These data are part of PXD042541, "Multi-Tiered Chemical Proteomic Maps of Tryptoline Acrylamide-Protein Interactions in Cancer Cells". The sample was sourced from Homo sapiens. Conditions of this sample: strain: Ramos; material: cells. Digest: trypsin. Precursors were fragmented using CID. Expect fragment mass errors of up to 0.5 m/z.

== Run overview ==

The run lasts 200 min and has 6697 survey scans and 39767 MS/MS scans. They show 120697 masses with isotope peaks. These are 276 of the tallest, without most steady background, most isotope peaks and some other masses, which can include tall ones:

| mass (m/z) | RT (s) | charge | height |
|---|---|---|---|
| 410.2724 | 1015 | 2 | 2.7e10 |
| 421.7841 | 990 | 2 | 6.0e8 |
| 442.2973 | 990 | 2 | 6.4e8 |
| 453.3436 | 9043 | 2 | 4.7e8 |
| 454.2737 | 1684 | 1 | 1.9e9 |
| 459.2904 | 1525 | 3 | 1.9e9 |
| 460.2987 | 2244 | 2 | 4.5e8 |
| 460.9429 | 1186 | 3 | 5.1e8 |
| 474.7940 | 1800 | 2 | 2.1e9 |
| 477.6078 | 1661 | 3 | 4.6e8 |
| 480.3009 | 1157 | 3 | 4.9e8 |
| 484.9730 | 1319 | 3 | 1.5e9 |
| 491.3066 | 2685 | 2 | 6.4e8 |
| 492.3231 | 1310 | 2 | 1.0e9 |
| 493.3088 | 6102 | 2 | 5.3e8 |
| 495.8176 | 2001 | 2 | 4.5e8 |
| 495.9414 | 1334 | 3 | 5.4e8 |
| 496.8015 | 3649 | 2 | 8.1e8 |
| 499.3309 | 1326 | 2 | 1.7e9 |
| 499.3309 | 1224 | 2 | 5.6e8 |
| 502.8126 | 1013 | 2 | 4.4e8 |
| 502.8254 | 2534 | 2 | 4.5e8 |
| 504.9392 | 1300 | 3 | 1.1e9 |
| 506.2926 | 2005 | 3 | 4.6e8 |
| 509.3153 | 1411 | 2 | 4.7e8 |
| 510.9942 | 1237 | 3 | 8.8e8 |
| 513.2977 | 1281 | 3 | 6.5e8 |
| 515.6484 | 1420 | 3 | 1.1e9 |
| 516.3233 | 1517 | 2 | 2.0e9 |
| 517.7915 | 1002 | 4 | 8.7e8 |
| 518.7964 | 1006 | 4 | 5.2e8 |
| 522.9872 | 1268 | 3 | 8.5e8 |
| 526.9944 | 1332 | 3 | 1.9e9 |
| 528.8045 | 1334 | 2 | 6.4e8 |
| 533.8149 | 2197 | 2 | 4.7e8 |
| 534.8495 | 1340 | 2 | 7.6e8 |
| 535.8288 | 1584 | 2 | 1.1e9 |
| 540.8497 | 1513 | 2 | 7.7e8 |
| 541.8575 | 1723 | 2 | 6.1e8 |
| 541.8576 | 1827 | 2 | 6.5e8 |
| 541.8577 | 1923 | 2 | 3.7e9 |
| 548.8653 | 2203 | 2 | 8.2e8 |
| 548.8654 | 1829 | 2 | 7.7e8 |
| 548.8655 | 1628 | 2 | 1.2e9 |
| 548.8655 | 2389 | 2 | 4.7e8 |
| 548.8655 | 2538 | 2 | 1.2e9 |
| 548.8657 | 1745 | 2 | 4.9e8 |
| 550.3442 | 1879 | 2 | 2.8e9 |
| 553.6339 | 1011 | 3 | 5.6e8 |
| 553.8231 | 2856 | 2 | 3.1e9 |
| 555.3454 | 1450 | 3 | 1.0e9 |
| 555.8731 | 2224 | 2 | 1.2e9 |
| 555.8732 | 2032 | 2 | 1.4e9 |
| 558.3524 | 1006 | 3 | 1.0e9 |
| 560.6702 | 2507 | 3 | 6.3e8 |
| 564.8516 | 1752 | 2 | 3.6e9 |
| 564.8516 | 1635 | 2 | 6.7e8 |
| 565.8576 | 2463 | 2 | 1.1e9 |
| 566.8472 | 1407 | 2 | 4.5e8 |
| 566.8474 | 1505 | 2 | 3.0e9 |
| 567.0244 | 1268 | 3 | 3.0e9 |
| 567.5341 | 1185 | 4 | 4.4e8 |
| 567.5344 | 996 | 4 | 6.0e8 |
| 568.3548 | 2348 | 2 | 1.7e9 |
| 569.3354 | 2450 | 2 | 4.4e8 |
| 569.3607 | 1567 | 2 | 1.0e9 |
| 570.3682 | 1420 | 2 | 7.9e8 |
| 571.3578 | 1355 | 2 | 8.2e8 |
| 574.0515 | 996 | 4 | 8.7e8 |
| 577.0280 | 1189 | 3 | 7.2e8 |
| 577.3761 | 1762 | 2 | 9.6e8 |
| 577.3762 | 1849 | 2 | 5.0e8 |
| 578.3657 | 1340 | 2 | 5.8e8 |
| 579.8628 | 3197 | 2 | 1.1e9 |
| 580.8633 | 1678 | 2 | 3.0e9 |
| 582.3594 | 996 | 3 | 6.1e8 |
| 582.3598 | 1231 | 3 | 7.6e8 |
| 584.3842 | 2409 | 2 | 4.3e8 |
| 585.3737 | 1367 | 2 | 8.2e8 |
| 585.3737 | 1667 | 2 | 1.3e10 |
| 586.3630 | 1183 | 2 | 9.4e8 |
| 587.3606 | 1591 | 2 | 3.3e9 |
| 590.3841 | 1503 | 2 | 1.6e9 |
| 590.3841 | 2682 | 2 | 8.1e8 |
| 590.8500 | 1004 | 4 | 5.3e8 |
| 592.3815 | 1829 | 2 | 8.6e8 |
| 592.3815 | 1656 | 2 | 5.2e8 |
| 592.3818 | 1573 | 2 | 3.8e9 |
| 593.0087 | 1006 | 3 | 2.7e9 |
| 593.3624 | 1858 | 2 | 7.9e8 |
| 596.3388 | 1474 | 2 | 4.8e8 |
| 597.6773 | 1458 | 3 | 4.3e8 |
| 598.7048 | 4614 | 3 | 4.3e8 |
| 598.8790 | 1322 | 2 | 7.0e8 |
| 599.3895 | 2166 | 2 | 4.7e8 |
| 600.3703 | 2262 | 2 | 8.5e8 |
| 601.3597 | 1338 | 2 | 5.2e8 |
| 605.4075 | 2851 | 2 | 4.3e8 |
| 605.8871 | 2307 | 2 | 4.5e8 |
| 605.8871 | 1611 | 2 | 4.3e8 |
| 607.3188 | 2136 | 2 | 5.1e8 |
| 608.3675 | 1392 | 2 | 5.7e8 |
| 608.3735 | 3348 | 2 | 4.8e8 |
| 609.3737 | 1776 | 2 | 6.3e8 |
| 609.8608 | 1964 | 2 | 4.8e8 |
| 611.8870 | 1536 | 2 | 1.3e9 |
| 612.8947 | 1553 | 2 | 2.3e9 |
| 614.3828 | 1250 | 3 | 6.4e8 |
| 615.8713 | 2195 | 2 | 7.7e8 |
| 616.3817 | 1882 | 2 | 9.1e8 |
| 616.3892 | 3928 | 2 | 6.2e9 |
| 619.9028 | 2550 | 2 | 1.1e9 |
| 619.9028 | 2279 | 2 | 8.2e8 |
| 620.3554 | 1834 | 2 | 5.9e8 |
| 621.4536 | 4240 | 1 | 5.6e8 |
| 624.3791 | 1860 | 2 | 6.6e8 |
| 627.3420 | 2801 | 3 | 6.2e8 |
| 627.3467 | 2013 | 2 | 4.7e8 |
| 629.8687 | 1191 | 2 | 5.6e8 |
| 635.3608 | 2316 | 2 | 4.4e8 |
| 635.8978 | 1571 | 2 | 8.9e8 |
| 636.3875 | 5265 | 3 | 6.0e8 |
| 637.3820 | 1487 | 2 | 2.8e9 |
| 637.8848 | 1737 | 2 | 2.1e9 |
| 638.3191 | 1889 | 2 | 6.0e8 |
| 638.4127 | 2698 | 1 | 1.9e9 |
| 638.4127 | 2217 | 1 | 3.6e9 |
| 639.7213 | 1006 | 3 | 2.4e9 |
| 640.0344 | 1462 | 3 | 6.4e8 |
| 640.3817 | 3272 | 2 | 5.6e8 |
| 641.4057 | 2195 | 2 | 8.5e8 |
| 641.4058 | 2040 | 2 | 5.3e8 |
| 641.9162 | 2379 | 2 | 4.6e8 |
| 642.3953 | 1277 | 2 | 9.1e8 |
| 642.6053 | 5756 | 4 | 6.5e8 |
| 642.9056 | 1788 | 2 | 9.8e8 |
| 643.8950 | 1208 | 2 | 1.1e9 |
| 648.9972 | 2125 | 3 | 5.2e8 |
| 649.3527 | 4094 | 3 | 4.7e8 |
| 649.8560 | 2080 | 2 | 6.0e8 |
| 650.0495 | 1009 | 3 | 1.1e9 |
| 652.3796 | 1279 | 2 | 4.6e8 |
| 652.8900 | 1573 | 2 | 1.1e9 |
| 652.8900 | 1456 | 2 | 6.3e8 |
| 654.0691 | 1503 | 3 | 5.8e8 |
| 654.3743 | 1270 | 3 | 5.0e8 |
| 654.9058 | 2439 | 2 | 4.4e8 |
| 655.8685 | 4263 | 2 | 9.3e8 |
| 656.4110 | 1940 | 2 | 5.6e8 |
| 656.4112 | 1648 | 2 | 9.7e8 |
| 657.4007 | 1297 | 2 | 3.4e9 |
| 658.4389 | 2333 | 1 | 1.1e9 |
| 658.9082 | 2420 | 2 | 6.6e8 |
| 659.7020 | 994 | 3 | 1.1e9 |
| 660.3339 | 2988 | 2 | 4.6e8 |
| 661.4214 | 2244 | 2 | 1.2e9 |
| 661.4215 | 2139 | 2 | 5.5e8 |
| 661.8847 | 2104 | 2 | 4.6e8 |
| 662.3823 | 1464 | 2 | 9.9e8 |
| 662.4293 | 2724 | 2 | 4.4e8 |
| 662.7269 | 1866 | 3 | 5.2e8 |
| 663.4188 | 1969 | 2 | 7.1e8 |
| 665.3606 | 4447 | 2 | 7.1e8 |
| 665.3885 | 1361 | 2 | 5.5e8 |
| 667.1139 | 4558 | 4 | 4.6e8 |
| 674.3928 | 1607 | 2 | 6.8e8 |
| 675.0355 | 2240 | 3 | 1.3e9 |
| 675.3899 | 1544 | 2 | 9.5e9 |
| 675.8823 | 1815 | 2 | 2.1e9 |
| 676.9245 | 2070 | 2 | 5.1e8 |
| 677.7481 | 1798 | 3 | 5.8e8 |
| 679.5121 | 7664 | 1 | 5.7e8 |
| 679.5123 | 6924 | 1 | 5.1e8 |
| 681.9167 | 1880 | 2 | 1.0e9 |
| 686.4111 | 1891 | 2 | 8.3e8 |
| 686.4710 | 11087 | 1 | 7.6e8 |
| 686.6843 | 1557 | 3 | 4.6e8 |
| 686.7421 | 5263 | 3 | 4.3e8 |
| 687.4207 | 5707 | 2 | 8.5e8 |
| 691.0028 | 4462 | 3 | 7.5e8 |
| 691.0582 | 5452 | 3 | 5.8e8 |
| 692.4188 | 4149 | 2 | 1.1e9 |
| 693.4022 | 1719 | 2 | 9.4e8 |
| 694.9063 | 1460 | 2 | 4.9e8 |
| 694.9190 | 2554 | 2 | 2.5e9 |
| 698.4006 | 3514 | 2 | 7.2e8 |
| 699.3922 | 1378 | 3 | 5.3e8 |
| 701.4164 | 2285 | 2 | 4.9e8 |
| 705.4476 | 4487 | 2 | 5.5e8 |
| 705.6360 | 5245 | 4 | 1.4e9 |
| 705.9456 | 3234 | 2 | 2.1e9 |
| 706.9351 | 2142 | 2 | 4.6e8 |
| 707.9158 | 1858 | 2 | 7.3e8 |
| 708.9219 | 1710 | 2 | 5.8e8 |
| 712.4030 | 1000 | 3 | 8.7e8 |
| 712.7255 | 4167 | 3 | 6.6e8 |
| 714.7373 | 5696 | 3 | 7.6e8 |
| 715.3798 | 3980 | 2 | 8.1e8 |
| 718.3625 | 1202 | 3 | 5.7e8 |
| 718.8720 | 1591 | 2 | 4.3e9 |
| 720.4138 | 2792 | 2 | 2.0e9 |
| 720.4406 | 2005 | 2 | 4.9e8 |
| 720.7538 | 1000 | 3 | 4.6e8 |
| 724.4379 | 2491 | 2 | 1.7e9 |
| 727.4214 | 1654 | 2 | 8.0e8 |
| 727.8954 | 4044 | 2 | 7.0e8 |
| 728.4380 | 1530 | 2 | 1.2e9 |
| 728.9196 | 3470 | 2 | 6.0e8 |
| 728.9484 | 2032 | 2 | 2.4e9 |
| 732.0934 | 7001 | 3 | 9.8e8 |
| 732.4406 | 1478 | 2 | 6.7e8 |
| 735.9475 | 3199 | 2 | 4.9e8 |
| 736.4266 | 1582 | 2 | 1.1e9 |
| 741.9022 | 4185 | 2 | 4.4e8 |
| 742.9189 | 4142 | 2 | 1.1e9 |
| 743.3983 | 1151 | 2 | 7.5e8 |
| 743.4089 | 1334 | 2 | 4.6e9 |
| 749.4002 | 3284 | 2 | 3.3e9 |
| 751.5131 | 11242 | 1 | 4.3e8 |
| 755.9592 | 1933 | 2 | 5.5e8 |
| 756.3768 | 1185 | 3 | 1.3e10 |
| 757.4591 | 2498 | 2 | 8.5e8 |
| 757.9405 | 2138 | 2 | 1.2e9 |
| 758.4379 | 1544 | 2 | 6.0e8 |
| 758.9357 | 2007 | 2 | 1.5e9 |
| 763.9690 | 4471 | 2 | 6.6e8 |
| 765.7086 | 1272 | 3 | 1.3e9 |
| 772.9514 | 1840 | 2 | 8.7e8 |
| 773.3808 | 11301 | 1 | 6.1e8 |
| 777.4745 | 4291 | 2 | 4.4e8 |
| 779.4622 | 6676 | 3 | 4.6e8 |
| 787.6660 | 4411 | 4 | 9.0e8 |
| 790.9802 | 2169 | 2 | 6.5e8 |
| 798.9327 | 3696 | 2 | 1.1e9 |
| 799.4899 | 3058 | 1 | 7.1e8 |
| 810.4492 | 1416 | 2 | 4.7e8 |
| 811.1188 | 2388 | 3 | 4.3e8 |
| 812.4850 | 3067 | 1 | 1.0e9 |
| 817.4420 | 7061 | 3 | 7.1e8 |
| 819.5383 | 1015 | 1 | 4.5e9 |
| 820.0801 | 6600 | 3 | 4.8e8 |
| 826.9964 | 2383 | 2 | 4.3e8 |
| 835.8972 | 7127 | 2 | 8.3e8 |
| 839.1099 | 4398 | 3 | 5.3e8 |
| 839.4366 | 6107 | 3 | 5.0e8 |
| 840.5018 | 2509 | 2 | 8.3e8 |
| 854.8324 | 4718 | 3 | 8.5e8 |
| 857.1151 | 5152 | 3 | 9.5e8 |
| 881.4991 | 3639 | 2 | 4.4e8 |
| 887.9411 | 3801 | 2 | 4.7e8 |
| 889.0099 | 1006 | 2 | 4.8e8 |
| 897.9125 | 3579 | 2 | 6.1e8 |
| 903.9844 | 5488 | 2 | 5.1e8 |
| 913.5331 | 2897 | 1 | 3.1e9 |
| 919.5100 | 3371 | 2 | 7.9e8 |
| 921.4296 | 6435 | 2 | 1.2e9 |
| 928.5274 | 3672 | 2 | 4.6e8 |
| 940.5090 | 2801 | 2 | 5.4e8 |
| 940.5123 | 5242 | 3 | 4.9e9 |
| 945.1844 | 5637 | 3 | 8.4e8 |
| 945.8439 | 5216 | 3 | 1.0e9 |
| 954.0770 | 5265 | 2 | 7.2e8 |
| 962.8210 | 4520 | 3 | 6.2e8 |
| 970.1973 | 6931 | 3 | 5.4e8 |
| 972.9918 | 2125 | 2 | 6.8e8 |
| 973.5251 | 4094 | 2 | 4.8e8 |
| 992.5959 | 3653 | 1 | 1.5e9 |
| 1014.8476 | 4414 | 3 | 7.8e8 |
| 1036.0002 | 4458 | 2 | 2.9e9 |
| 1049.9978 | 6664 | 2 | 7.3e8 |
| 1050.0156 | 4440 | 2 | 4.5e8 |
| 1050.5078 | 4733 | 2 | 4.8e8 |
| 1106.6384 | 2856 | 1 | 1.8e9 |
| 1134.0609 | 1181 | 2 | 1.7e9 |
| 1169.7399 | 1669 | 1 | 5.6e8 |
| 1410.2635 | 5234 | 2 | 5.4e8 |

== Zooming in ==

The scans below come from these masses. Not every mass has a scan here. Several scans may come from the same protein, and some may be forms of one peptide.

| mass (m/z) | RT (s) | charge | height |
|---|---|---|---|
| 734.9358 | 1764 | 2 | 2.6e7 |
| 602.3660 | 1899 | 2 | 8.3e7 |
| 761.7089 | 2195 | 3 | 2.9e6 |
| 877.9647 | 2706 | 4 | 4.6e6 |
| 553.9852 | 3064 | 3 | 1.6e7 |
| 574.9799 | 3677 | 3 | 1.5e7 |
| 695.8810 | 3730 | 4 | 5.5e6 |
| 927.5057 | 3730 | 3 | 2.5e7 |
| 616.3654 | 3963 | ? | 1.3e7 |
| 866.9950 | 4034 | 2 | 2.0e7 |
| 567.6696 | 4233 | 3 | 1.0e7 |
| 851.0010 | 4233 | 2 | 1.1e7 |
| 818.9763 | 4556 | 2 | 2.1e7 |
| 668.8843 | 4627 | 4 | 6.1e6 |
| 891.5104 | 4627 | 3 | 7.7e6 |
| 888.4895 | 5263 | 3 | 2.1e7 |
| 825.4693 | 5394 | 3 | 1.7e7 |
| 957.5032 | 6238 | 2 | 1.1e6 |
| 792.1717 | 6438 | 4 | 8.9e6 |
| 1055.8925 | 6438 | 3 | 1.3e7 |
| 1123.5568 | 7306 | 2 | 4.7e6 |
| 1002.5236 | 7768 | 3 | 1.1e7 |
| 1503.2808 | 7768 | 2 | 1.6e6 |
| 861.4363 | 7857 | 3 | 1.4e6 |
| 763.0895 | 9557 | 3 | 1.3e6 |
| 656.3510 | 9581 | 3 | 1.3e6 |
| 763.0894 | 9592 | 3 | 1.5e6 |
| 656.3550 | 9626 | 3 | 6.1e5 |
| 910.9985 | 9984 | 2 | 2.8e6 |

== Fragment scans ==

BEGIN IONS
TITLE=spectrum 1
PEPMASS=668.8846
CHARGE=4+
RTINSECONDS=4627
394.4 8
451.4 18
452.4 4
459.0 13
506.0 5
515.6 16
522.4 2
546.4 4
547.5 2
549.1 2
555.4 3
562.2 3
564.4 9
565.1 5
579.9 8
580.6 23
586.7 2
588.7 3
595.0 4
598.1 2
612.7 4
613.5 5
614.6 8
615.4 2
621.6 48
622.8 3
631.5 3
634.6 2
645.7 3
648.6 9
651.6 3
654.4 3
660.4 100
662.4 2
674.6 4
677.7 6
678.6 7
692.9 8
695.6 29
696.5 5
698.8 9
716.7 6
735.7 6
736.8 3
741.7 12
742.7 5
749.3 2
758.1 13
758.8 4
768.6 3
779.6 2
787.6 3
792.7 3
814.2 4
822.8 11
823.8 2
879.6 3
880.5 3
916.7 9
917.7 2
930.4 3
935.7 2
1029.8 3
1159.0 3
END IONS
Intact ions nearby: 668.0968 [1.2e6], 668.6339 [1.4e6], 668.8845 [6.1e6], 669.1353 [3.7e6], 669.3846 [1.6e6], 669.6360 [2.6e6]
Assigned peaks: 451.4: y1, 580.6: y2, 695.6: y3, 564.4: y4^2+, 621.6: y5^2+, 758.1: y7^2+, 822.8: y8^2+, 546.4: b2, 674.6: b3, 787.6: b4, 916.7: b5, 459.0: b5^2+, 1029.8: b6, 515.6: b6^2+, 579.9: b7^2+, 452.4: y1 M+1, 696.5: y3 M+1, 917.7: b5 M+1
Peptide call: (tmtpro)-QIQLELEC(cam)INK(tmtpro)DEK(tmtpro)
Conf.: 99%
Protein: Zinc finger C3H1 domain-containing protein (ZFC3H1, O60293)

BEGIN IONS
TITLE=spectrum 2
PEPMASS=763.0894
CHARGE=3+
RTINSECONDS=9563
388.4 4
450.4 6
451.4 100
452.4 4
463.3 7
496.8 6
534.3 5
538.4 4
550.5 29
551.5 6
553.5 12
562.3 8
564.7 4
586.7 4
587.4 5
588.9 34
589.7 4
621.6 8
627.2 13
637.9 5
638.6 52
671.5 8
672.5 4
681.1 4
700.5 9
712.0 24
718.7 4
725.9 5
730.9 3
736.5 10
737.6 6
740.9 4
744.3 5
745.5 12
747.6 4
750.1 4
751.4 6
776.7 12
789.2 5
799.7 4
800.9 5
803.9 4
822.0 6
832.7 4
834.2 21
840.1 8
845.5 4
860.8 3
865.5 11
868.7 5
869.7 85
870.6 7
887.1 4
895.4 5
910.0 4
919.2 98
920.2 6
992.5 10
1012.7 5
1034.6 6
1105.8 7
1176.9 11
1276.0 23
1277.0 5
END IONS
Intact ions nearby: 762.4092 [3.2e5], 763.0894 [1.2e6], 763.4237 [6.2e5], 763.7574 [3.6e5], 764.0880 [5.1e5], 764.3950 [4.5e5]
Assigned peaks: 451.4: y1, 550.5: y2, 621.6: y3, 736.5: y4, 865.5: y5, 1012.7: y6, 992.5: b6, 1105.8: b7, 553.5: b7^2+, 1176.9: b8, 588.9: b8^2+, 1276.0: b9, 638.6: b9^2+, 712.0: b10^2+, 776.7: b11^2+, 834.2: b12^2+, 869.7: b13^2+, 919.2: b14^2+, 452.4: y1 M+1, 551.5: y2 M+1, 1277.0: b9 M+1
Peptide call: (tmtpro)-TNPDM(ox)LLAVFEDAVK(tmtpro)
Conf.: 99%
Protein: Zinc finger C3H1 domain-containing protein (ZFC3H1, O60293)

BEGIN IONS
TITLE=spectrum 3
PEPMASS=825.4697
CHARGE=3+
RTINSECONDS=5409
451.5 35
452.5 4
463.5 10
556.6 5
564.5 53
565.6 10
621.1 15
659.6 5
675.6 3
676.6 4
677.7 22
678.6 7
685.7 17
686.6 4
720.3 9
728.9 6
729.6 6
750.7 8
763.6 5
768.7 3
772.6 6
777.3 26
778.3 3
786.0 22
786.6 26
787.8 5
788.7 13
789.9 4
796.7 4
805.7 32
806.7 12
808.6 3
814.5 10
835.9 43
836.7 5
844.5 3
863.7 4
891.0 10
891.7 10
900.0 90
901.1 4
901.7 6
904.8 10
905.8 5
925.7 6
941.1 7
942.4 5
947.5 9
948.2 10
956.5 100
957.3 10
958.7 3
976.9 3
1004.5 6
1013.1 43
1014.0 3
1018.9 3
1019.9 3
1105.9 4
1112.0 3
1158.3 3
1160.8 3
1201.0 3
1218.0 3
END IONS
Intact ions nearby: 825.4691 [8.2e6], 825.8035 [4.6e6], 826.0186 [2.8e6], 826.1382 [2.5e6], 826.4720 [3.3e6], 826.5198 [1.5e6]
Assigned peaks: 451.5: y1, 564.5: y2, 677.7: y3, 805.7: y4, 904.8: y5, 1018.9: y6, 1105.9: y7, 659.6: b3, 796.7: b4, 925.7: b5, 463.5: b5^2+, 621.1: b7^2+, 685.7: b8^2+, 786.0: b10^2+, 835.9: b11^2+, 788.7: y4-NH3, 720.3: b9-H2O^2+, 777.3: b10-H2O^2+, 768.7: a4, 452.5: y1 M+1, 565.6: y2 M+1, 678.6: y3 M+1, 789.9: y4-NH3 M+1, 806.7: y4 M+1, 905.8: y5 M+1
Peptide call: (tmtpro)-LLQHEWEESNVQILK(tmtpro)
Conf.: 99%
Protein: Zinc finger C3H1 domain-containing protein (ZFC3H1, O60293)

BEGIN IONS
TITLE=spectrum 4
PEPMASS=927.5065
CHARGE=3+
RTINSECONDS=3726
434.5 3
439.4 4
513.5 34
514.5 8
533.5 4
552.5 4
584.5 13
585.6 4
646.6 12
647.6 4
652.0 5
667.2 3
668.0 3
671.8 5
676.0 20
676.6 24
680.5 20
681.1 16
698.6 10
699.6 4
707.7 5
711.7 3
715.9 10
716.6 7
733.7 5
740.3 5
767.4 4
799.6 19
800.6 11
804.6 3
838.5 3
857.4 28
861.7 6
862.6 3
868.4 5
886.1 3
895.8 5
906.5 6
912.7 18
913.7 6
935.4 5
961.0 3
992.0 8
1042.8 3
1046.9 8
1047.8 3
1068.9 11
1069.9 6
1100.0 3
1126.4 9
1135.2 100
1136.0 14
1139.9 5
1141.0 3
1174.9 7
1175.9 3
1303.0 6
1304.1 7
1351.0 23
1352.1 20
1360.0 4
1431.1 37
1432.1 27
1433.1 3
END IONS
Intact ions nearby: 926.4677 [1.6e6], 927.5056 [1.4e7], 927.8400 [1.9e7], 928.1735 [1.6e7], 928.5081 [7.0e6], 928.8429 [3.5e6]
Assigned peaks: 513.5: y4, 584.5: y5, 698.6: y6, 799.6: y7, 912.7: y8, 1068.9: y10, 1139.9: y11, 1351.0: y13, 676.0: y13^2+, 711.7: y14^2+, 740.3: y15^2+, 434.5: b1, 533.5: b2, 646.6: b3, 733.7: b4, 861.7: b5, 1046.9: b7, 1303.0: b9, 1360.0: b10, 1431.1: b11, 857.4: b14^2+, 680.5: b10^2+ or y6-H2O, 514.5: y4 M+1, 585.6: y5 M+1, 647.6: b3 M+1, 699.6: y6 M+1, 800.6: y7 M+1, 862.6: b5 M+1, 913.7: y8 M+1, 1047.8: b7 M+1, 1069.9: y10 M+1, 1141.0: y11 M+1, 1352.1: y13 M+1, 1432.1: b11 M+1
Peptide call: (tmtpro)-EVLSQGQQQGAPNAGVITNAPLQR
Conf.: 99%
Protein: Coiled-coil domain-containing protein R3HCC1L (R3HCC1L, Q7Z5L2)

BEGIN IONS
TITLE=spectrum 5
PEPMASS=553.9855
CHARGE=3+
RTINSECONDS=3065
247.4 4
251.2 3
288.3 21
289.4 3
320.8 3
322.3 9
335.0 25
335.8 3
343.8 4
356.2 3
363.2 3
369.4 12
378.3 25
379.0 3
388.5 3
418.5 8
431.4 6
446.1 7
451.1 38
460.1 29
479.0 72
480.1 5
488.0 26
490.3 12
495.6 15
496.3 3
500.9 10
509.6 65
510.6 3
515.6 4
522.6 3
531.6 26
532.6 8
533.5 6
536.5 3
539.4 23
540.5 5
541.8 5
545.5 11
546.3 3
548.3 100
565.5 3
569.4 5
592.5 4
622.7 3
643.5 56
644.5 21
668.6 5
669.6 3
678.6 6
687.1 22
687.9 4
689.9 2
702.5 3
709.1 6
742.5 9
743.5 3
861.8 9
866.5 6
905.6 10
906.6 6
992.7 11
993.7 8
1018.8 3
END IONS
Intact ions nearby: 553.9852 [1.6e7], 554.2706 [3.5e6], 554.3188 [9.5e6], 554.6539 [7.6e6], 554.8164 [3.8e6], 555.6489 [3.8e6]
Assigned peaks: 288.3: y2, 643.5: y5, 322.3: y5^2+, 742.5: y6, 905.6: y7, 992.7: y8, 565.5: y9^2+, 418.5: b1, 531.6: b2, 668.6: b3, 335.0: b3^2+, 378.3: b4^2+, 460.1: b5^2+, 509.6: b6^2+, 687.1: b9^2+, 488.0: y8-H2O^2+, 451.1: b5-H2O^2+, 548.3: p-H2O^3+, 532.6: b2 M+1, 644.5: y5 M+1, 906.6: y7 M+1, 993.7: y8 M+1
Peptide call: (tmtpro)-ILHSYVPEEIR
Conf.: 99%
Protein: 5-cytosine rRNA methyltransferase NSUN4 (NSUN4, Q96CB9)

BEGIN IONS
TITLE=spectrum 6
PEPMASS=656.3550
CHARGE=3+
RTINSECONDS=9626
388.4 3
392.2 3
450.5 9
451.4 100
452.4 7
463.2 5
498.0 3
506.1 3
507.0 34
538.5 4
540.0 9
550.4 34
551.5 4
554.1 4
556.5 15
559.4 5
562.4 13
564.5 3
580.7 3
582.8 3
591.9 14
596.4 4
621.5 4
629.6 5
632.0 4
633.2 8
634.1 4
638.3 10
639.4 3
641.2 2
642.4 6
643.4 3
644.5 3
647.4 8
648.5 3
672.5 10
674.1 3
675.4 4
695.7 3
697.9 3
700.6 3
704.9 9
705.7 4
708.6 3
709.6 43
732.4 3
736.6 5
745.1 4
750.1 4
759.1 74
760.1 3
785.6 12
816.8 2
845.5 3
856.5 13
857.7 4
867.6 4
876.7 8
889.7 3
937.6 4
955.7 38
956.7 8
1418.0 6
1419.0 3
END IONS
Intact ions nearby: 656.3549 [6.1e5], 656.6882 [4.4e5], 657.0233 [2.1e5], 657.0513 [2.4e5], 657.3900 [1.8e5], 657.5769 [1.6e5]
Compared with scan 2, the neutral mass is about 320.20 Da lighter. Recurring here: scan 2's y1, y2, y3 and y4. Shifted by that mass, divided by the ion's charge: scan 2's b6 to 672.5, b7 to 785.6, b8 to 856.5, b9 to 955.7, b12^2+ to 674.1.
Assigned peaks: 451.4: y1, 550.4: y2, 621.5: y3, 736.6: y4, 507.0: y6^2+, 556.5: y7^2+, 591.9: y8^2+, 704.9: y10^2+, 876.7: y13^2+, 559.4: b5, 672.5: b6, 785.6: b7, 856.5: b8, 955.7: b9, 674.1: b12^2+, 1418.0: b13, 709.6: b13^2+, 759.1: b14^2+, 937.6: b9-H2O, 452.4: y1 M+1, 551.5: y2 M+1, 857.7: b8 M+1, 956.7: b9 M+1, 1419.0: b13 M+1
Peptide call: TNPDMLLAVFEDAVK(tmtpro)
Conf.: 99%
Protein: Zinc finger C3H1 domain-containing protein (ZFC3H1, O60293)

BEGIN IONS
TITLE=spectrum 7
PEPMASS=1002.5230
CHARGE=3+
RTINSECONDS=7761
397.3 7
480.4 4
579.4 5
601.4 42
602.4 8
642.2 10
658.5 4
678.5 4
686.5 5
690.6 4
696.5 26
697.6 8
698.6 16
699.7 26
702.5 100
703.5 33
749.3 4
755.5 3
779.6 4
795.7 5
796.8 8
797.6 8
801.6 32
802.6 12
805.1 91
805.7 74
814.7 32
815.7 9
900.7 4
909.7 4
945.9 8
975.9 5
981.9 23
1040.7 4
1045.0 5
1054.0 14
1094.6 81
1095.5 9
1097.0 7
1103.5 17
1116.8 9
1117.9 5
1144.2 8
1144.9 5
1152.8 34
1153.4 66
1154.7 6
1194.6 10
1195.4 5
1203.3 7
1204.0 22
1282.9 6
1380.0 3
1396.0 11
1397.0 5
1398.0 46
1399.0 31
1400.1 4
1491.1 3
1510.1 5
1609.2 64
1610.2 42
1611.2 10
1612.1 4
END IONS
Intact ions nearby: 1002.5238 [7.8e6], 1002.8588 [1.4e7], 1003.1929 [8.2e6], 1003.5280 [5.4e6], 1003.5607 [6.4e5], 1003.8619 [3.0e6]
Assigned peaks: 601.4: y5, 702.5: y6, 801.6: y7, 900.7: y8, 1116.8: y10, 1398.0: y13, 699.7: y13^2+, 749.3: y14^2+, 1097.0: y20^2+, 686.5: b3, 814.7: b4, 1040.7: b6, 1154.7: b7, 1282.9: b8, 1396.0: b9, 698.6: b9^2+, 1510.1: b10, 1609.2: b11, 945.9: b14^2+, 1054.0: b16^2+, 1103.5: b17^2+, 1152.8: b18^2+, 1203.3: b19^2+, 1380.0: y13-H2O, 690.6: y13-H2O^2+, 796.8: b4-H2O, 1045.0: b16-H2O^2+, 1194.6: b19-H2O^2+, 658.5: a3, 642.2: y12-H2O^2+ or b8^2+, 602.4: y5 M+1, 703.5: y6 M+1, 802.6: y7 M+1, 815.7: b4 M+1, 1117.9: y10 M+1, 1397.0: b9 M+1, 1399.0: y13 M+1, 1610.2: b11 M+1
Peptide call: (tmtpro)-YAFQPENQINVPALDTVVTPDDVR
Conf.: 99%
Protein: Zinc finger C3H1 domain-containing protein (ZFC3H1, O60293)

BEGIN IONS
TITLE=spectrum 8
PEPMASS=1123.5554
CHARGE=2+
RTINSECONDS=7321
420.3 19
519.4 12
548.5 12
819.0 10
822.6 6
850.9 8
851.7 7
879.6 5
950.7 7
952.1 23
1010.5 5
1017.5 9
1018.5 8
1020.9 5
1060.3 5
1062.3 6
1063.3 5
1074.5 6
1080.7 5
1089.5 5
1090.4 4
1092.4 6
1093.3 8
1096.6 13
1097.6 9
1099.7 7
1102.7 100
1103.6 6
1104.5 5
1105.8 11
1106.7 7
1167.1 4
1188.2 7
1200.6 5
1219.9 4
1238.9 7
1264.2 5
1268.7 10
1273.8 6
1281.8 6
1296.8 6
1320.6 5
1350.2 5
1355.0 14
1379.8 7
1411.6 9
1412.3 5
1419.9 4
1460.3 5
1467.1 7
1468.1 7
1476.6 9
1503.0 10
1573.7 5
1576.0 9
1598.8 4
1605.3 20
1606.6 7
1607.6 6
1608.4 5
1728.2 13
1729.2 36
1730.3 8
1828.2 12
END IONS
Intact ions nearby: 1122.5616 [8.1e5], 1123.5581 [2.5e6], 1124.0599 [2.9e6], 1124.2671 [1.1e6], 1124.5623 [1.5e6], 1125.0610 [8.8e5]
Assigned peaks: 879.6: y6, 950.7: y7, 420.3: b1, 519.4: b2, 1080.7: b7, 1296.8: b9, 1268.7: a9
Peptide call: (tmtpro)-DVPESFTSEAYQWLNR
Conf.: 90%
Protein: WD repeat-containing protein 75 (WDR75, Q8IWA0)

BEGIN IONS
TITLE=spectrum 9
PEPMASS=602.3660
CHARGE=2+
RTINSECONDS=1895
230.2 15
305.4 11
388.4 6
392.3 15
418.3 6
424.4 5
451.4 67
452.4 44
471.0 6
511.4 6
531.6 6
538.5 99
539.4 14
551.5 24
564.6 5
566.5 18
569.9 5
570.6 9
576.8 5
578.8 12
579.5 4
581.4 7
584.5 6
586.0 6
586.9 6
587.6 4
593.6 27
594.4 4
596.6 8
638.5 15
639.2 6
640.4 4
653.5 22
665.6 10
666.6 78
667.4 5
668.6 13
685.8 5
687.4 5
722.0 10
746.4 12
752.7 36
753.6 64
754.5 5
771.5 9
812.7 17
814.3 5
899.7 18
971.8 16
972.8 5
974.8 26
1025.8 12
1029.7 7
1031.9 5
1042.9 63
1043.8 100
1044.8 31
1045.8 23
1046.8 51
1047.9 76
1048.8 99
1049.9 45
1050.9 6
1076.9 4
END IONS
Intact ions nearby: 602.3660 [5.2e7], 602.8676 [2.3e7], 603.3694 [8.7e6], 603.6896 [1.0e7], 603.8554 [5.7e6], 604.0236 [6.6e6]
Assigned peaks: no assignments
Peptide call: no peptide assigned

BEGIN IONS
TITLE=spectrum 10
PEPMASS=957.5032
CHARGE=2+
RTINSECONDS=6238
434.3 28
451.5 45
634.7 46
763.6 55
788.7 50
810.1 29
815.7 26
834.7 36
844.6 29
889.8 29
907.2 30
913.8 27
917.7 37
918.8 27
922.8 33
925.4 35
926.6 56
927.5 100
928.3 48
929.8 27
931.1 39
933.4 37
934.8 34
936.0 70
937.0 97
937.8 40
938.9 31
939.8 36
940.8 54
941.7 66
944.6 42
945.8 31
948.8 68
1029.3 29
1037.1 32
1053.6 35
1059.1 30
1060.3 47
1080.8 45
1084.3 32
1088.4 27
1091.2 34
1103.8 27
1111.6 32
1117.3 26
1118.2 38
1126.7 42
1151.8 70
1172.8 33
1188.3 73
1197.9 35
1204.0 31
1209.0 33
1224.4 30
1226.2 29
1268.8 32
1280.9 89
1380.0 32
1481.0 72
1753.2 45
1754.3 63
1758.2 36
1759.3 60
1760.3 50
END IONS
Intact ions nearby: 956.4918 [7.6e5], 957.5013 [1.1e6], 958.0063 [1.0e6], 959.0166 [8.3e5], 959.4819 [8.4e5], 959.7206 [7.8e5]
Assigned peaks: 788.7: y8, 917.7: y9, 1080.8: y10, 1151.8: y11, 1280.9: y12, 1380.0: y13, 1481.0: y14, 434.3: b1, 634.7: b3, 763.6: b4, 834.7: b5, 1126.7: b7, 1197.9: b8, 1268.8: b9, 948.8: p-H2O^2+, 918.8: y9 M+1
Peptide call: (tmtpro)-ETVEAYEAALGVAMR
Conf.: 99%
Protein: Zinc finger C3H1 domain-containing protein (ZFC3H1, O60293)

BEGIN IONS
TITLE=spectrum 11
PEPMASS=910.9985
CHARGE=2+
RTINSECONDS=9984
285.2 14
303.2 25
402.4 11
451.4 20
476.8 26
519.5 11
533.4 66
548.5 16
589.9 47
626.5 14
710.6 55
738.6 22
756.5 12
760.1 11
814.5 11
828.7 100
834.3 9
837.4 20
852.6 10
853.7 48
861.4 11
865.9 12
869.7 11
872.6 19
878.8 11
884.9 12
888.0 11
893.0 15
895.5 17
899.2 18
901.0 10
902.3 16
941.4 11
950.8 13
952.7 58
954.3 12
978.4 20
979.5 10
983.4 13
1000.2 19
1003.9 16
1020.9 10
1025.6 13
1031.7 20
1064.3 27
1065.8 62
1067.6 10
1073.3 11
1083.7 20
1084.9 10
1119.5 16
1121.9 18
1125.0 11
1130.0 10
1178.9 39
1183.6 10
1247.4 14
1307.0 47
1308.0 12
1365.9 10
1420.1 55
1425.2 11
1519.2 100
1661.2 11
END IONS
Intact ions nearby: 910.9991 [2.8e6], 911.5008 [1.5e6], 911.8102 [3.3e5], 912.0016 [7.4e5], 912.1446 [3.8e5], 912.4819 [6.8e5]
Assigned peaks: 402.4: y3, 869.7: y7, 738.6: b4, 853.7: b5, 952.7: b6, 1065.8: b7, 1178.9: b8, 1307.0: b9, 1420.1: b10, 1519.2: b11, 828.7: b12^2+, 626.5: y5-NH3, 950.8: y8-H2O, 710.6: a4, 902.3: p-H2O^2+, 1308.0: b9 M+1
Peptide call: (tmtpro)-GFNDDVLLQIVHF
Conf.: 99%
Protein: Large ribosomal subunit protein mL65 (MRPS30, Q9NP92)

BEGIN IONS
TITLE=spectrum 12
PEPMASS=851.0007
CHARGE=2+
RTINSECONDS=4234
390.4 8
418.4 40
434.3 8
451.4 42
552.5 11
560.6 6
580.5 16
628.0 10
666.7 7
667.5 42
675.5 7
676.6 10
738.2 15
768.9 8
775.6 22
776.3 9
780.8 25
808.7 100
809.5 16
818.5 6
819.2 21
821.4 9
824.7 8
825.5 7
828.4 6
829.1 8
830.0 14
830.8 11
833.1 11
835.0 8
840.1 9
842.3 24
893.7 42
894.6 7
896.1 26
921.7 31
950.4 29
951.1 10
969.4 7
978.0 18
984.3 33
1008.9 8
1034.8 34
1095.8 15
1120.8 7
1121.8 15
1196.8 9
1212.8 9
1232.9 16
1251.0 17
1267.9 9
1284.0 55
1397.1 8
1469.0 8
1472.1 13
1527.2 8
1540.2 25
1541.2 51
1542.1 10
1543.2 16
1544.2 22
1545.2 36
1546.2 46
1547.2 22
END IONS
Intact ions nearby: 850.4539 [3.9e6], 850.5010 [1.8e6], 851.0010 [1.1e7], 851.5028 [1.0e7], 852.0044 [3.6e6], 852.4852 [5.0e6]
Assigned peaks: 451.4: y1, 580.5: y2, 667.5: y3, 780.8: y4, 893.7: y5, 1008.9: y6, 1095.8: y7, 1196.8: y8, 1284.0: y9, 418.4: b1, 808.7: b5, 921.7: b6, 1034.8: b7, 1121.8: b8, 1251.0: b9, 434.3: y1-NH3, 675.5: b4-H2O, 1232.9: b9-H2O, 390.4: a1, 842.3: p-H2O^2+, 894.6: y5 M+1
Peptide call: (tmtpro)-ISTSDILSEK(tmtpro)
Conf.: 99%
Protein: Zinc finger C3H1 domain-containing protein (ZFC3H1, O60293)

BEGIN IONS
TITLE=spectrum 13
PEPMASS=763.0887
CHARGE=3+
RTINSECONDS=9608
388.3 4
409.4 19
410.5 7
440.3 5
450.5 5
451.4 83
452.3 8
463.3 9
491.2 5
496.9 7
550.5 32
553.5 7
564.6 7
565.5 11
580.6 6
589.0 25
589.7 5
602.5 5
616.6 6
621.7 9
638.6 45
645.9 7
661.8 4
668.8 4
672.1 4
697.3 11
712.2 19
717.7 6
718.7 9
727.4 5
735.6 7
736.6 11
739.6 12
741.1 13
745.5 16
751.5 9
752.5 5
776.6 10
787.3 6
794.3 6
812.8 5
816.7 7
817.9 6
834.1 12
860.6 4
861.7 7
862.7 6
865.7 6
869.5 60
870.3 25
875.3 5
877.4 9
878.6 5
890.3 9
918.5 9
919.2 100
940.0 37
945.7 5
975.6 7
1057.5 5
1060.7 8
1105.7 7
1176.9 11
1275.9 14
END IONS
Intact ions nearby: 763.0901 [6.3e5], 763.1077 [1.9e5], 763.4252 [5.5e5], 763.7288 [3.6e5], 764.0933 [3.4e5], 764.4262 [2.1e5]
The same precursor as scan 2. Recurring here: scan 2's b12^2+, b13^2+, b14^2+, y1, y2, y3, y4 and y5.
Assigned peaks: 451.4: y1, 550.5: y2, 621.7: y3, 736.6: y4, 865.7: y5, 1105.7: b7, 553.5: b7^2+, 1176.9: b8, 589.0: b8^2+, 1275.9: b9, 638.6: b9^2+, 712.2: b10^2+, 776.6: b11^2+, 834.1: b12^2+, 869.5: b13^2+, 919.2: b14^2+, 718.7: y4-H2O, 975.6: b6-NH3, 452.3: y1 M+1
Peptide call: (tmtpro)-TNPDM(ox)LLAVFEDAVK(tmtpro)
Conf.: 99%
Protein: Zinc finger C3H1 domain-containing protein (ZFC3H1, O60293)

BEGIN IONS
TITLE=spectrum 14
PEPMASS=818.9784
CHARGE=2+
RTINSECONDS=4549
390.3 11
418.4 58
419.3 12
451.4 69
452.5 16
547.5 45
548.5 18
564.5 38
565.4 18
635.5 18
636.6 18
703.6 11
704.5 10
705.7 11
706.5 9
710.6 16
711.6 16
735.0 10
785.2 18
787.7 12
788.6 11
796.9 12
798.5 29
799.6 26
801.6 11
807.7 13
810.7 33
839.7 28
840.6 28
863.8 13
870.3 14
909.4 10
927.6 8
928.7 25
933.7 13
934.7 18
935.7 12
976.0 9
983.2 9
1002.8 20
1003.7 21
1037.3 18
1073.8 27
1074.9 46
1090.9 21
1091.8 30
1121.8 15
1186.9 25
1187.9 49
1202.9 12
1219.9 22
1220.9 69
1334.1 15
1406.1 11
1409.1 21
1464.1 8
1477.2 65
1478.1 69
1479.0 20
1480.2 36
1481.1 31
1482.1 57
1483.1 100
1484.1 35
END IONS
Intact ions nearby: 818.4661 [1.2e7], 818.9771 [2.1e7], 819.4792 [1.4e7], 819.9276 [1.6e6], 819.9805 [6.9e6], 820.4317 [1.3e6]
Assigned peaks: 451.4: y1, 564.5: y2, 635.5: y3, 798.5: y4, 927.6: y5, 1090.9: y6, 1219.9: y7, 418.4: b1, 547.5: b2, 710.6: b3, 839.7: b4, 1002.8: b5, 1073.8: b6, 1186.9: b7, 1202.9: y7-NH3, 390.3: a1, 419.3: b1 M+1, 452.5: y1 M+1, 548.5: b2 M+1, 565.4: y2 M+1
Peptide call: (tmtpro)-LEYEYALK(tmtpro)
Conf.: 99%
Protein: Zinc finger C3H1 domain-containing protein (ZFC3H1, O60293)

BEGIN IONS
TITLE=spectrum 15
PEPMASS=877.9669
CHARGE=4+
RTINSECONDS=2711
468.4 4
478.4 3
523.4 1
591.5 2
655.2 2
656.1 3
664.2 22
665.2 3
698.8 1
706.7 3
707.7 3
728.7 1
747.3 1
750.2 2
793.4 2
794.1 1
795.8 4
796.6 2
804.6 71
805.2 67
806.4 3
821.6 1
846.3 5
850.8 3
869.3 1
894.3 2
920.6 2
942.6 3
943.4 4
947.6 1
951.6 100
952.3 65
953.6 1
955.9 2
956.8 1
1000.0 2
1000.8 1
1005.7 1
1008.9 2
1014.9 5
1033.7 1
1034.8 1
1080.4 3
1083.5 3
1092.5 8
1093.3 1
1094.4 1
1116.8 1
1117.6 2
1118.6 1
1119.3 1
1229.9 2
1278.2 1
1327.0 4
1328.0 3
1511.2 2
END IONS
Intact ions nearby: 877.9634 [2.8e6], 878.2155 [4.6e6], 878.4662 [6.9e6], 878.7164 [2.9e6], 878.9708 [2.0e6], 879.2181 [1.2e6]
Assigned peaks: 468.4: y4, 920.6: y8, 1327.0: y12, 664.2: y12^2+, 804.6: y15^2+, 478.4: b3^2+, 656.1: b6^2+, 706.7: b7^2+, 750.2: b8^2+, 850.8: b10^2+, 951.6: b12^2+, 1000.0: b13^2+, 1328.0: y12 M+1
Peptide call: (tmtpro)-AFK(tmtpro)PEETSSNSDPPSPPVLNNSHPVPR
Conf.: 99%
Protein: Zinc finger C3H1 domain-containing protein (ZFC3H1, O60293)

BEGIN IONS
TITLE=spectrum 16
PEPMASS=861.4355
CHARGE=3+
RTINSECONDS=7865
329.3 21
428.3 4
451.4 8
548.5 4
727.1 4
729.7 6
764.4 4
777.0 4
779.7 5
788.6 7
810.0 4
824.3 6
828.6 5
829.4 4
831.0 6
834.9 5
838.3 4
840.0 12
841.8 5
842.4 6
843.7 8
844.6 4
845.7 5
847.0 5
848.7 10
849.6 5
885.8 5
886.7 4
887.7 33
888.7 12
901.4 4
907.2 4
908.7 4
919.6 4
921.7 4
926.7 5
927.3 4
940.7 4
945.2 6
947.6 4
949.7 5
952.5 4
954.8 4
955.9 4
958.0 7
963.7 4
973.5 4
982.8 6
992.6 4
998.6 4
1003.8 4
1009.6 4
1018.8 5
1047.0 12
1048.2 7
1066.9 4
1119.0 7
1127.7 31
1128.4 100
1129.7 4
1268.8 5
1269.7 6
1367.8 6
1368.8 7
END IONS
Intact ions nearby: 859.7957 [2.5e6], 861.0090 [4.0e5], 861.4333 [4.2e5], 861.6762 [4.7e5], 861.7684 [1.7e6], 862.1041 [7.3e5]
Assigned peaks: 329.3: y3, 428.3: y4, 947.6: y8, 848.7: y15^2+, 926.7: y17^2+, 1018.8: y19^2+, 788.6: b5, 887.7: b6, 940.7: b15^2+, 1127.7: b18^2+, 888.7: b6 M+1
Peptide call: (tmtpro)-LEALGVPDGATFC(cam)EDFQVPGR
Conf.: 90%
Protein: TIR domain-containing adapter molecule 1 (TICAM1, Q8IUC6)

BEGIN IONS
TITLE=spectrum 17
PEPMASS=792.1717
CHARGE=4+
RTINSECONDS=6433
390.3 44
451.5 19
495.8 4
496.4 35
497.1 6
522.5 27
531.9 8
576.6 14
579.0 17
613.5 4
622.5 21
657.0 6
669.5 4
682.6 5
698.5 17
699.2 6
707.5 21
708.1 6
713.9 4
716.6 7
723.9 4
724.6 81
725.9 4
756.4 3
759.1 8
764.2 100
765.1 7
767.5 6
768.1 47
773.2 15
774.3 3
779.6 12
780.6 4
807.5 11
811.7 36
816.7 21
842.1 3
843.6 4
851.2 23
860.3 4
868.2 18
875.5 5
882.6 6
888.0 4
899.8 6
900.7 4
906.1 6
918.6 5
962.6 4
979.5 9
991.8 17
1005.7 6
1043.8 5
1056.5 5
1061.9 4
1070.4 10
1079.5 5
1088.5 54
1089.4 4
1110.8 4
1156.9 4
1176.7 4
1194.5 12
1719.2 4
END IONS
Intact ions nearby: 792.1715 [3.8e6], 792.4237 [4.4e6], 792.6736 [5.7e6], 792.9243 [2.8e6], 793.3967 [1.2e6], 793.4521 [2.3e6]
Assigned peaks: 451.5: y1, 522.5: y2, 682.6: y3, 779.6: y4, 390.3: y4^2+, 991.8: y6, 496.4: y6^2+, 531.9: y7^2+, 1176.7: y8, 724.6: y11^2+, 768.1: y12^2+, 811.7: y13^2+, 868.2: y14^2+, 918.6: y15^2+, 1005.7: y17^2+, 576.6: b3, 1156.9: b8, 579.0: b8^2+, 622.5: b9^2+, 773.2: b12^2+, 816.7: b13^2+, 1719.2: b14, 860.3: b14^2+, 1088.5: b19^2+, 1194.5: b21^2+, 759.1: y12-H2O^2+, 764.2: b12-H2O^2+, 807.5: b13-H2O^2+, 851.2: b14-H2O^2+, 899.8: b15-H2O^2+, 780.6: y4 M+1
Peptide call: (tmtpro)-SAIPEQIISSTLSSPSSNAPDPC(cam)AK(tmtpro)
Conf.: 99%
Protein: Nuclear envelope pore membrane protein POM 121C (POM121C, A8CG34) (or a close relative)

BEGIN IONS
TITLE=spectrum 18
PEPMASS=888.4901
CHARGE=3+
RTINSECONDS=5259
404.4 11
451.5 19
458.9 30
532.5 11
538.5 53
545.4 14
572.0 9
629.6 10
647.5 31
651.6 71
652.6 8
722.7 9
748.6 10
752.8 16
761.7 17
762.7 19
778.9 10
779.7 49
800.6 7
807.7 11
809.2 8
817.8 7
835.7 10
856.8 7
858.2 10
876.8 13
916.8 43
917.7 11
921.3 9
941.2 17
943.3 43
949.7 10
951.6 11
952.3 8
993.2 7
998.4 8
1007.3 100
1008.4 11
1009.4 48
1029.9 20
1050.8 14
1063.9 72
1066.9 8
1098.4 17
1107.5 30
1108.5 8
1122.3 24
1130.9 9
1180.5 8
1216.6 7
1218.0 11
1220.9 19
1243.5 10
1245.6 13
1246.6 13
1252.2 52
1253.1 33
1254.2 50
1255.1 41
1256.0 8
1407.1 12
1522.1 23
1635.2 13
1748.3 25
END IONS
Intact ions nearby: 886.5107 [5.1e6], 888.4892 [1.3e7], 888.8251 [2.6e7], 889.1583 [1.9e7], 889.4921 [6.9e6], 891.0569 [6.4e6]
Assigned peaks: 451.5: y1, 538.5: y2, 651.6: y3, 779.7: y4, 916.8: y5, 1029.9: y6, 572.0: y7^2+, 722.7: y10^2+, 807.7: y12^2+, 858.2: y13^2+, 1009.4: y16^2+, 1066.9: y17^2+, 1130.9: y18^2+, 404.4: b1, 532.5: b2, 647.5: b3, 748.6: b4, 835.7: b5, 1050.8: b7, 1220.9: b9, 943.3: b15^2+, 1007.3: b16^2+, 1063.9: b17^2+, 1107.5: b18^2+, 762.7: y4-NH3, 752.8: b12-H2O^2+, 809.2: b13-H2O^2+, 998.4: b16-H2O^2+, 1098.4: b18-H2O^2+, 629.6: b3-H2O or y8^2+, 761.7: b12^2+ or y4-H2O, 949.7: b6 or y15-H2O^2+, 652.6: y3 M+1, 917.7: y5 M+1
Peptide call: (tmtpro)-VQDTSNTGLGEDIIHQLSK(tmtpro)
Conf.: 99%
Protein: WD repeat-containing protein 75 (WDR75, Q8IWA0)

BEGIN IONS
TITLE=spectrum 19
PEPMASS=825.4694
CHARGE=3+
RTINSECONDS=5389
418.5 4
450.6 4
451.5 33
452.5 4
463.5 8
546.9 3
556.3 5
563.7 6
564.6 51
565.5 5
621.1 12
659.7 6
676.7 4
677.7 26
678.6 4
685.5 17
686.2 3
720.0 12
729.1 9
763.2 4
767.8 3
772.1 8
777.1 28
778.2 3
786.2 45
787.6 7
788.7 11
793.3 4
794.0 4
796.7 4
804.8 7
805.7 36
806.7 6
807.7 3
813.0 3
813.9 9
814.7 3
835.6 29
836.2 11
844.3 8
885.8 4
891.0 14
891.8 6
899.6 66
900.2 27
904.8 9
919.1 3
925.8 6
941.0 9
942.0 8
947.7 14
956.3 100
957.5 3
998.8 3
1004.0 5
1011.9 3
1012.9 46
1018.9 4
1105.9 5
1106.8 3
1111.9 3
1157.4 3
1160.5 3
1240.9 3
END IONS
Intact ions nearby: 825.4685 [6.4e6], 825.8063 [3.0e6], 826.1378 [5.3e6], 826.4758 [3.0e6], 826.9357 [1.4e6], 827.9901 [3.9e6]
The same precursor as scan 3 and at about the same time. Recurring here: scan 3's b11^2+, y1, y2, y3, y4, y5, y6 and y7.
Assigned peaks: 451.5: y1, 564.6: y2, 677.7: y3, 805.7: y4, 904.8: y5, 1018.9: y6, 1105.9: y7, 418.5: b1, 796.7: b4, 925.8: b5, 1111.9: b6, 1240.9: b7, 621.1: b7^2+, 685.5: b8^2+, 729.1: b9^2+, 786.2: b10^2+, 835.6: b11^2+, 899.6: b12^2+, 956.3: b13^2+, 1012.9: b14^2+, 788.7: y4-NH3, 720.0: b9-H2O^2+, 777.1: b10-H2O^2+, 452.5: y1 M+1, 565.5: y2 M+1, 678.6: y3 M+1, 806.7: y4 M+1, 1106.8: y7 M+1
Peptide call: (tmtpro)-LLQHEWEESNVQILK(tmtpro)
Conf.: 99%
Protein: Zinc finger C3H1 domain-containing protein (ZFC3H1, O60293)

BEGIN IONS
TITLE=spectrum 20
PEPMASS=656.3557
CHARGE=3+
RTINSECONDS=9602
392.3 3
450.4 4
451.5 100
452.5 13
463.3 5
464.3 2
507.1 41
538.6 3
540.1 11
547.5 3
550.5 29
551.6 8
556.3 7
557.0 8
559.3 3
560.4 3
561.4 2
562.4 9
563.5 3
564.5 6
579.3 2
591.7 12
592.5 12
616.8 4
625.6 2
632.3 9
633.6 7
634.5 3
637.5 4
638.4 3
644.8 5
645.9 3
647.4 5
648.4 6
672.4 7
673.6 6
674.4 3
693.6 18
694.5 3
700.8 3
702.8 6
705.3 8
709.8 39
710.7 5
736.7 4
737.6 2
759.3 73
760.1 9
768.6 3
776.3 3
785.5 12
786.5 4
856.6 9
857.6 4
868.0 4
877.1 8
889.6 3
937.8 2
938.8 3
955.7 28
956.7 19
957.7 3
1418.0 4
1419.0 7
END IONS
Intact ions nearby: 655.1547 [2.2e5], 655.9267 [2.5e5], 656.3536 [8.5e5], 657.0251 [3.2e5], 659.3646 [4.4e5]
The same precursor as scan 6 and at about the same time. The peaks in common include that scan's b13^2+, b14^2+, y1, y2, y4, y6^2+, y8^2+ and y10^2+.
Assigned peaks: 451.5: y1, 550.5: y2, 736.7: y4, 507.1: y6^2+, 591.7: y8^2+, 648.4: y9^2+, 705.3: y10^2+, 559.3: b5, 672.4: b6, 785.5: b7, 856.6: b8, 955.7: b9, 709.8: b13^2+, 759.3: b14^2+, 452.5: y1 M+1, 551.6: y2 M+1, 737.6: y4 M+1, 786.5: b7 M+1, 857.6: b8 M+1, 956.7: b9 M+1
Peptide call: TNPDMLLAVFEDAVK(tmtpro)
Conf.: 99%
Protein: Zinc finger C3H1 domain-containing protein (ZFC3H1, O60293)

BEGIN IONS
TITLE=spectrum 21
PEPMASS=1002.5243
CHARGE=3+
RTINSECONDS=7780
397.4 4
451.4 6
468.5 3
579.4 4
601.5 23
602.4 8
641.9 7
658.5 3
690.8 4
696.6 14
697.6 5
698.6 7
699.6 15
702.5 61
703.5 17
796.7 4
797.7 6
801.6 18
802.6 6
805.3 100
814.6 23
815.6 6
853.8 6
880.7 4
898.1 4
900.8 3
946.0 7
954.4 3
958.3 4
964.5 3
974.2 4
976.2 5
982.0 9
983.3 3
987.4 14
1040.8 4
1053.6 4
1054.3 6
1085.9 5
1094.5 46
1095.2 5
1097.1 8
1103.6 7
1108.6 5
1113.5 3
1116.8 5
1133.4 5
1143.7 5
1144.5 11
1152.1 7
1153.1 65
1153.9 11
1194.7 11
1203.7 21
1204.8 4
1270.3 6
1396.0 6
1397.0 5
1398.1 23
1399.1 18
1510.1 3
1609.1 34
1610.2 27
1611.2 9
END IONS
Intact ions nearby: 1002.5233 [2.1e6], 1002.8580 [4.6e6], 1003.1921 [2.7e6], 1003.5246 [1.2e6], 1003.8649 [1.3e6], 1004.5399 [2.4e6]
Same precursor as scan 7 and at about the same time. Recurring here: that scan's b11, y5, y6, y7, y8, y10, y13 and y13^2+.
Assigned peaks: 601.5: y5, 702.5: y6, 801.6: y7, 900.8: y8, 1116.8: y10, 1398.1: y13, 699.6: y13^2+, 468.5: b1, 814.6: b4, 1040.8: b6, 1396.0: b9, 1510.1: b10, 1609.1: b11, 1094.5: b17-H2O^2+, 1143.7: b18-H2O^2+, 658.5: a3, 602.4: y5 M+1, 703.5: y6 M+1, 802.6: y7 M+1, 815.6: b4 M+1, 1397.0: b9 M+1, 1399.1: y13 M+1, 1610.2: b11 M+1
Peptide call: (tmtpro)-YAFQPENQINVPALDTVVTPDDVR
Conf.: 90%
Protein: Zinc finger C3H1 domain-containing protein (ZFC3H1, O60293)

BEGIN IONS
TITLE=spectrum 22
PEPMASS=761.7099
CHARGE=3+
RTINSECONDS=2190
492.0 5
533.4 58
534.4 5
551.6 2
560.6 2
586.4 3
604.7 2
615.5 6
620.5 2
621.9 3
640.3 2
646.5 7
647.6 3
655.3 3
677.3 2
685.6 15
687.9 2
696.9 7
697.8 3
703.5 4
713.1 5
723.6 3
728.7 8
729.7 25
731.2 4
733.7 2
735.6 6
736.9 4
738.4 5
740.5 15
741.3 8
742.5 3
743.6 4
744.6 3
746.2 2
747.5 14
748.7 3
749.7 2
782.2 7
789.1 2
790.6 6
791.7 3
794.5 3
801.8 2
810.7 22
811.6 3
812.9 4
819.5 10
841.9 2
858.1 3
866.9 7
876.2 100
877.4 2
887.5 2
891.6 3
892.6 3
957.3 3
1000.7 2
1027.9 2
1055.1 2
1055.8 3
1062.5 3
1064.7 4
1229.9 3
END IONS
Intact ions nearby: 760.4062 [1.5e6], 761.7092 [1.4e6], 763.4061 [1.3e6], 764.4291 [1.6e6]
Assigned peaks: 533.4: y5, 646.5: y6, 703.5: y7, 891.6: y9, 887.5: b6, 1000.7: b7, 747.5: b12^2+, 819.5: b14^2+, 876.2: b15^2+, 810.7: b14-H2O^2+, 534.4: y5 M+1, 647.6: y6 M+1
Peptide call: (tmtpro)-SSSM(ox)SSLTGAYTSGIPSSSR
Conf.: 99%
Protein: Nuclear envelope pore membrane protein POM 121C (POM121C, A8CG34)

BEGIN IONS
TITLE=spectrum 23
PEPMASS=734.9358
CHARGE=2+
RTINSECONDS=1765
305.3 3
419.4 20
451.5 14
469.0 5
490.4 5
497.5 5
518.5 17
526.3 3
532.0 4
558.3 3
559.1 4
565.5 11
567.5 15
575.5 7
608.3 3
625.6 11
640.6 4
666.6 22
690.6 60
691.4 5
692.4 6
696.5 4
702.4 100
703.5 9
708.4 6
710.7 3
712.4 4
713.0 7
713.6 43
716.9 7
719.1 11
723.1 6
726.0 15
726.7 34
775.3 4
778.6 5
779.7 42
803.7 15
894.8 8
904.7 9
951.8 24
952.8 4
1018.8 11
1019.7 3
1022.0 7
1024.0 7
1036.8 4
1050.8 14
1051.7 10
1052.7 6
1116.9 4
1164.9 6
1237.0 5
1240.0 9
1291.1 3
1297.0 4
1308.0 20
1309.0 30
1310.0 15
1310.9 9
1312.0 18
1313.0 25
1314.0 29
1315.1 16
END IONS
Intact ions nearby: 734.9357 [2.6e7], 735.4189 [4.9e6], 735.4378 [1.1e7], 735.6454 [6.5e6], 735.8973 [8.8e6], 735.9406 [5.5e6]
Assigned peaks: 451.5: y1, 565.5: y2, 666.6: y3, 779.7: y4, 894.8: y5, 951.8: y6, 1050.8: y7, 419.4: b1, 518.5: b2, 575.5: b3, 690.6: b4, 803.7: b5, 904.7: b6, 1018.8: b7, 726.0: p-H2O^2+, 691.4: b4 M+1, 952.8: y6 M+1, 1019.7: b7 M+1, 1051.7: y7 M+1
Peptide call: (tmtpro)-NVGDITNK(tmtpro)
Conf.: 99%
Protein: Coiled-coil domain-containing protein R3HCC1L (R3HCC1L, Q7Z5L2)

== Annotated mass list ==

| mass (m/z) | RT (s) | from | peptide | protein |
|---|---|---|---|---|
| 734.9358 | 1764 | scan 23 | (tmtpro)-NVGDITNK(tmtpro) | R3HCC1L |
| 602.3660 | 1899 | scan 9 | unlabelled | - |
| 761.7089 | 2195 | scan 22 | (tmtpro)-SSSM(ox)SSLTGAYTSGIPSSSR | POM121C |
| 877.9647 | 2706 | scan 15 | (tmtpro)-AFK(tmtpro)PEETSSNSDPPSPPVLNNSHPVPR | ZFC3H1 |
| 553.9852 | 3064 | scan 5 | (tmtpro)-ILHSYVPEEIR | NSUN4 |
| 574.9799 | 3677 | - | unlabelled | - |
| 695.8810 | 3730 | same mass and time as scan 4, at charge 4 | (tmtpro)-EVLSQGQQQGAPNAGVITNAPLQR | R3HCC1L |
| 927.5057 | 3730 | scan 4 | (tmtpro)-EVLSQGQQQGAPNAGVITNAPLQR | R3HCC1L |
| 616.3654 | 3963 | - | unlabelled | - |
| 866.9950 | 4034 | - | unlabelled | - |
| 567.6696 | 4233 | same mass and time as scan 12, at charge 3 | (tmtpro)-ISTSDILSEK(tmtpro) | ZFC3H1 |
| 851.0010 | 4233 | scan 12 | (tmtpro)-ISTSDILSEK(tmtpro) | ZFC3H1 |
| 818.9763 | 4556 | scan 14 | (tmtpro)-LEYEYALK(tmtpro) | ZFC3H1 |
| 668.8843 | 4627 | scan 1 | (tmtpro)-QIQLELEC(cam)INK(tmtpro)DEK(tmtpro) | ZFC3H1 |
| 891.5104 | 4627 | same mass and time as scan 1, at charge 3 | (tmtpro)-QIQLELEC(cam)INK(tmtpro)DEK(tmtpro) | ZFC3H1 |
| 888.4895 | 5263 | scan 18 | (tmtpro)-VQDTSNTGLGEDIIHQLSK(tmtpro) | WDR75 |
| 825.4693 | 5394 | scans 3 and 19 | (tmtpro)-LLQHEWEESNVQILK(tmtpro) | ZFC3H1 |
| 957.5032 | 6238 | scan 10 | (tmtpro)-ETVEAYEAALGVAMR | ZFC3H1 |
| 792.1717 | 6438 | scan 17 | (tmtpro)-SAIPEQIISSTLSSPSSNAPDPC(cam)AK(tmtpro) | POM121C (or a close relative) |
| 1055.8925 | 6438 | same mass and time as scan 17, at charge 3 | (tmtpro)-SAIPEQIISSTLSSPSSNAPDPC(cam)AK(tmtpro) | POM121C (or a close relative) |
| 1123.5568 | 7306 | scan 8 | (tmtpro)-DVPESFTSEAYQWLNR | WDR75 |
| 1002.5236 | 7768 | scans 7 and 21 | (tmtpro)-YAFQPENQINVPALDTVVTPDDVR | ZFC3H1 |
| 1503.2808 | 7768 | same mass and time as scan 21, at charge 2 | (tmtpro)-YAFQPENQINVPALDTVVTPDDVR | ZFC3H1 |
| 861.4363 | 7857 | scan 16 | (tmtpro)-LEALGVPDGATFC(cam)EDFQVPGR | TICAM1 |
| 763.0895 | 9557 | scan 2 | (tmtpro)-TNPDM(ox)LLAVFEDAVK(tmtpro) | ZFC3H1 |
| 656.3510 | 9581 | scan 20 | TNPDMLLAVFEDAVK(tmtpro) | ZFC3H1 |
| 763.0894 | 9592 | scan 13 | (tmtpro)-TNPDM(ox)LLAVFEDAVK(tmtpro) | ZFC3H1 |
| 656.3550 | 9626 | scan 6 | TNPDMLLAVFEDAVK(tmtpro) | ZFC3H1 |
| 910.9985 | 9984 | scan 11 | (tmtpro)-GFNDDVLLQIVHF | MRPS30 |

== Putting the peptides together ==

- Scans 1, 2, 3, 6, 7, 10, 12, 13, 14, 15, 19, 20 and 21: 8 peptides of Zinc finger C3H1 domain-containing protein (ZFC3H1, O60293). These scans cover residues 234-247, 351-360, 641-667, 972-979, 1315-1338, 1571-1585, 1763-1777 and 1877-1891 of its 1989 residues.
- Scans 4 and 23: 2 peptides of Coiled-coil domain-containing protein R3HCC1L (R3HCC1L, Q7Z5L2). These scans cover residues 115-138 and 367-374 of its 792 residues.
- Scans 8 and 18: 2 peptides of WD repeat-containing protein 75 (WDR75, Q8IWA0). These scans cover residues 638-653 and 792-810 of its 830 residues.
- Scans 17 and 22: 2 peptides of Nuclear envelope pore membrane protein POM 121C (POM121C, A8CG34). These scans cover residues 262-286 and 368-387 of its 1229 residues. 1 of the peptides could also come from a close relative.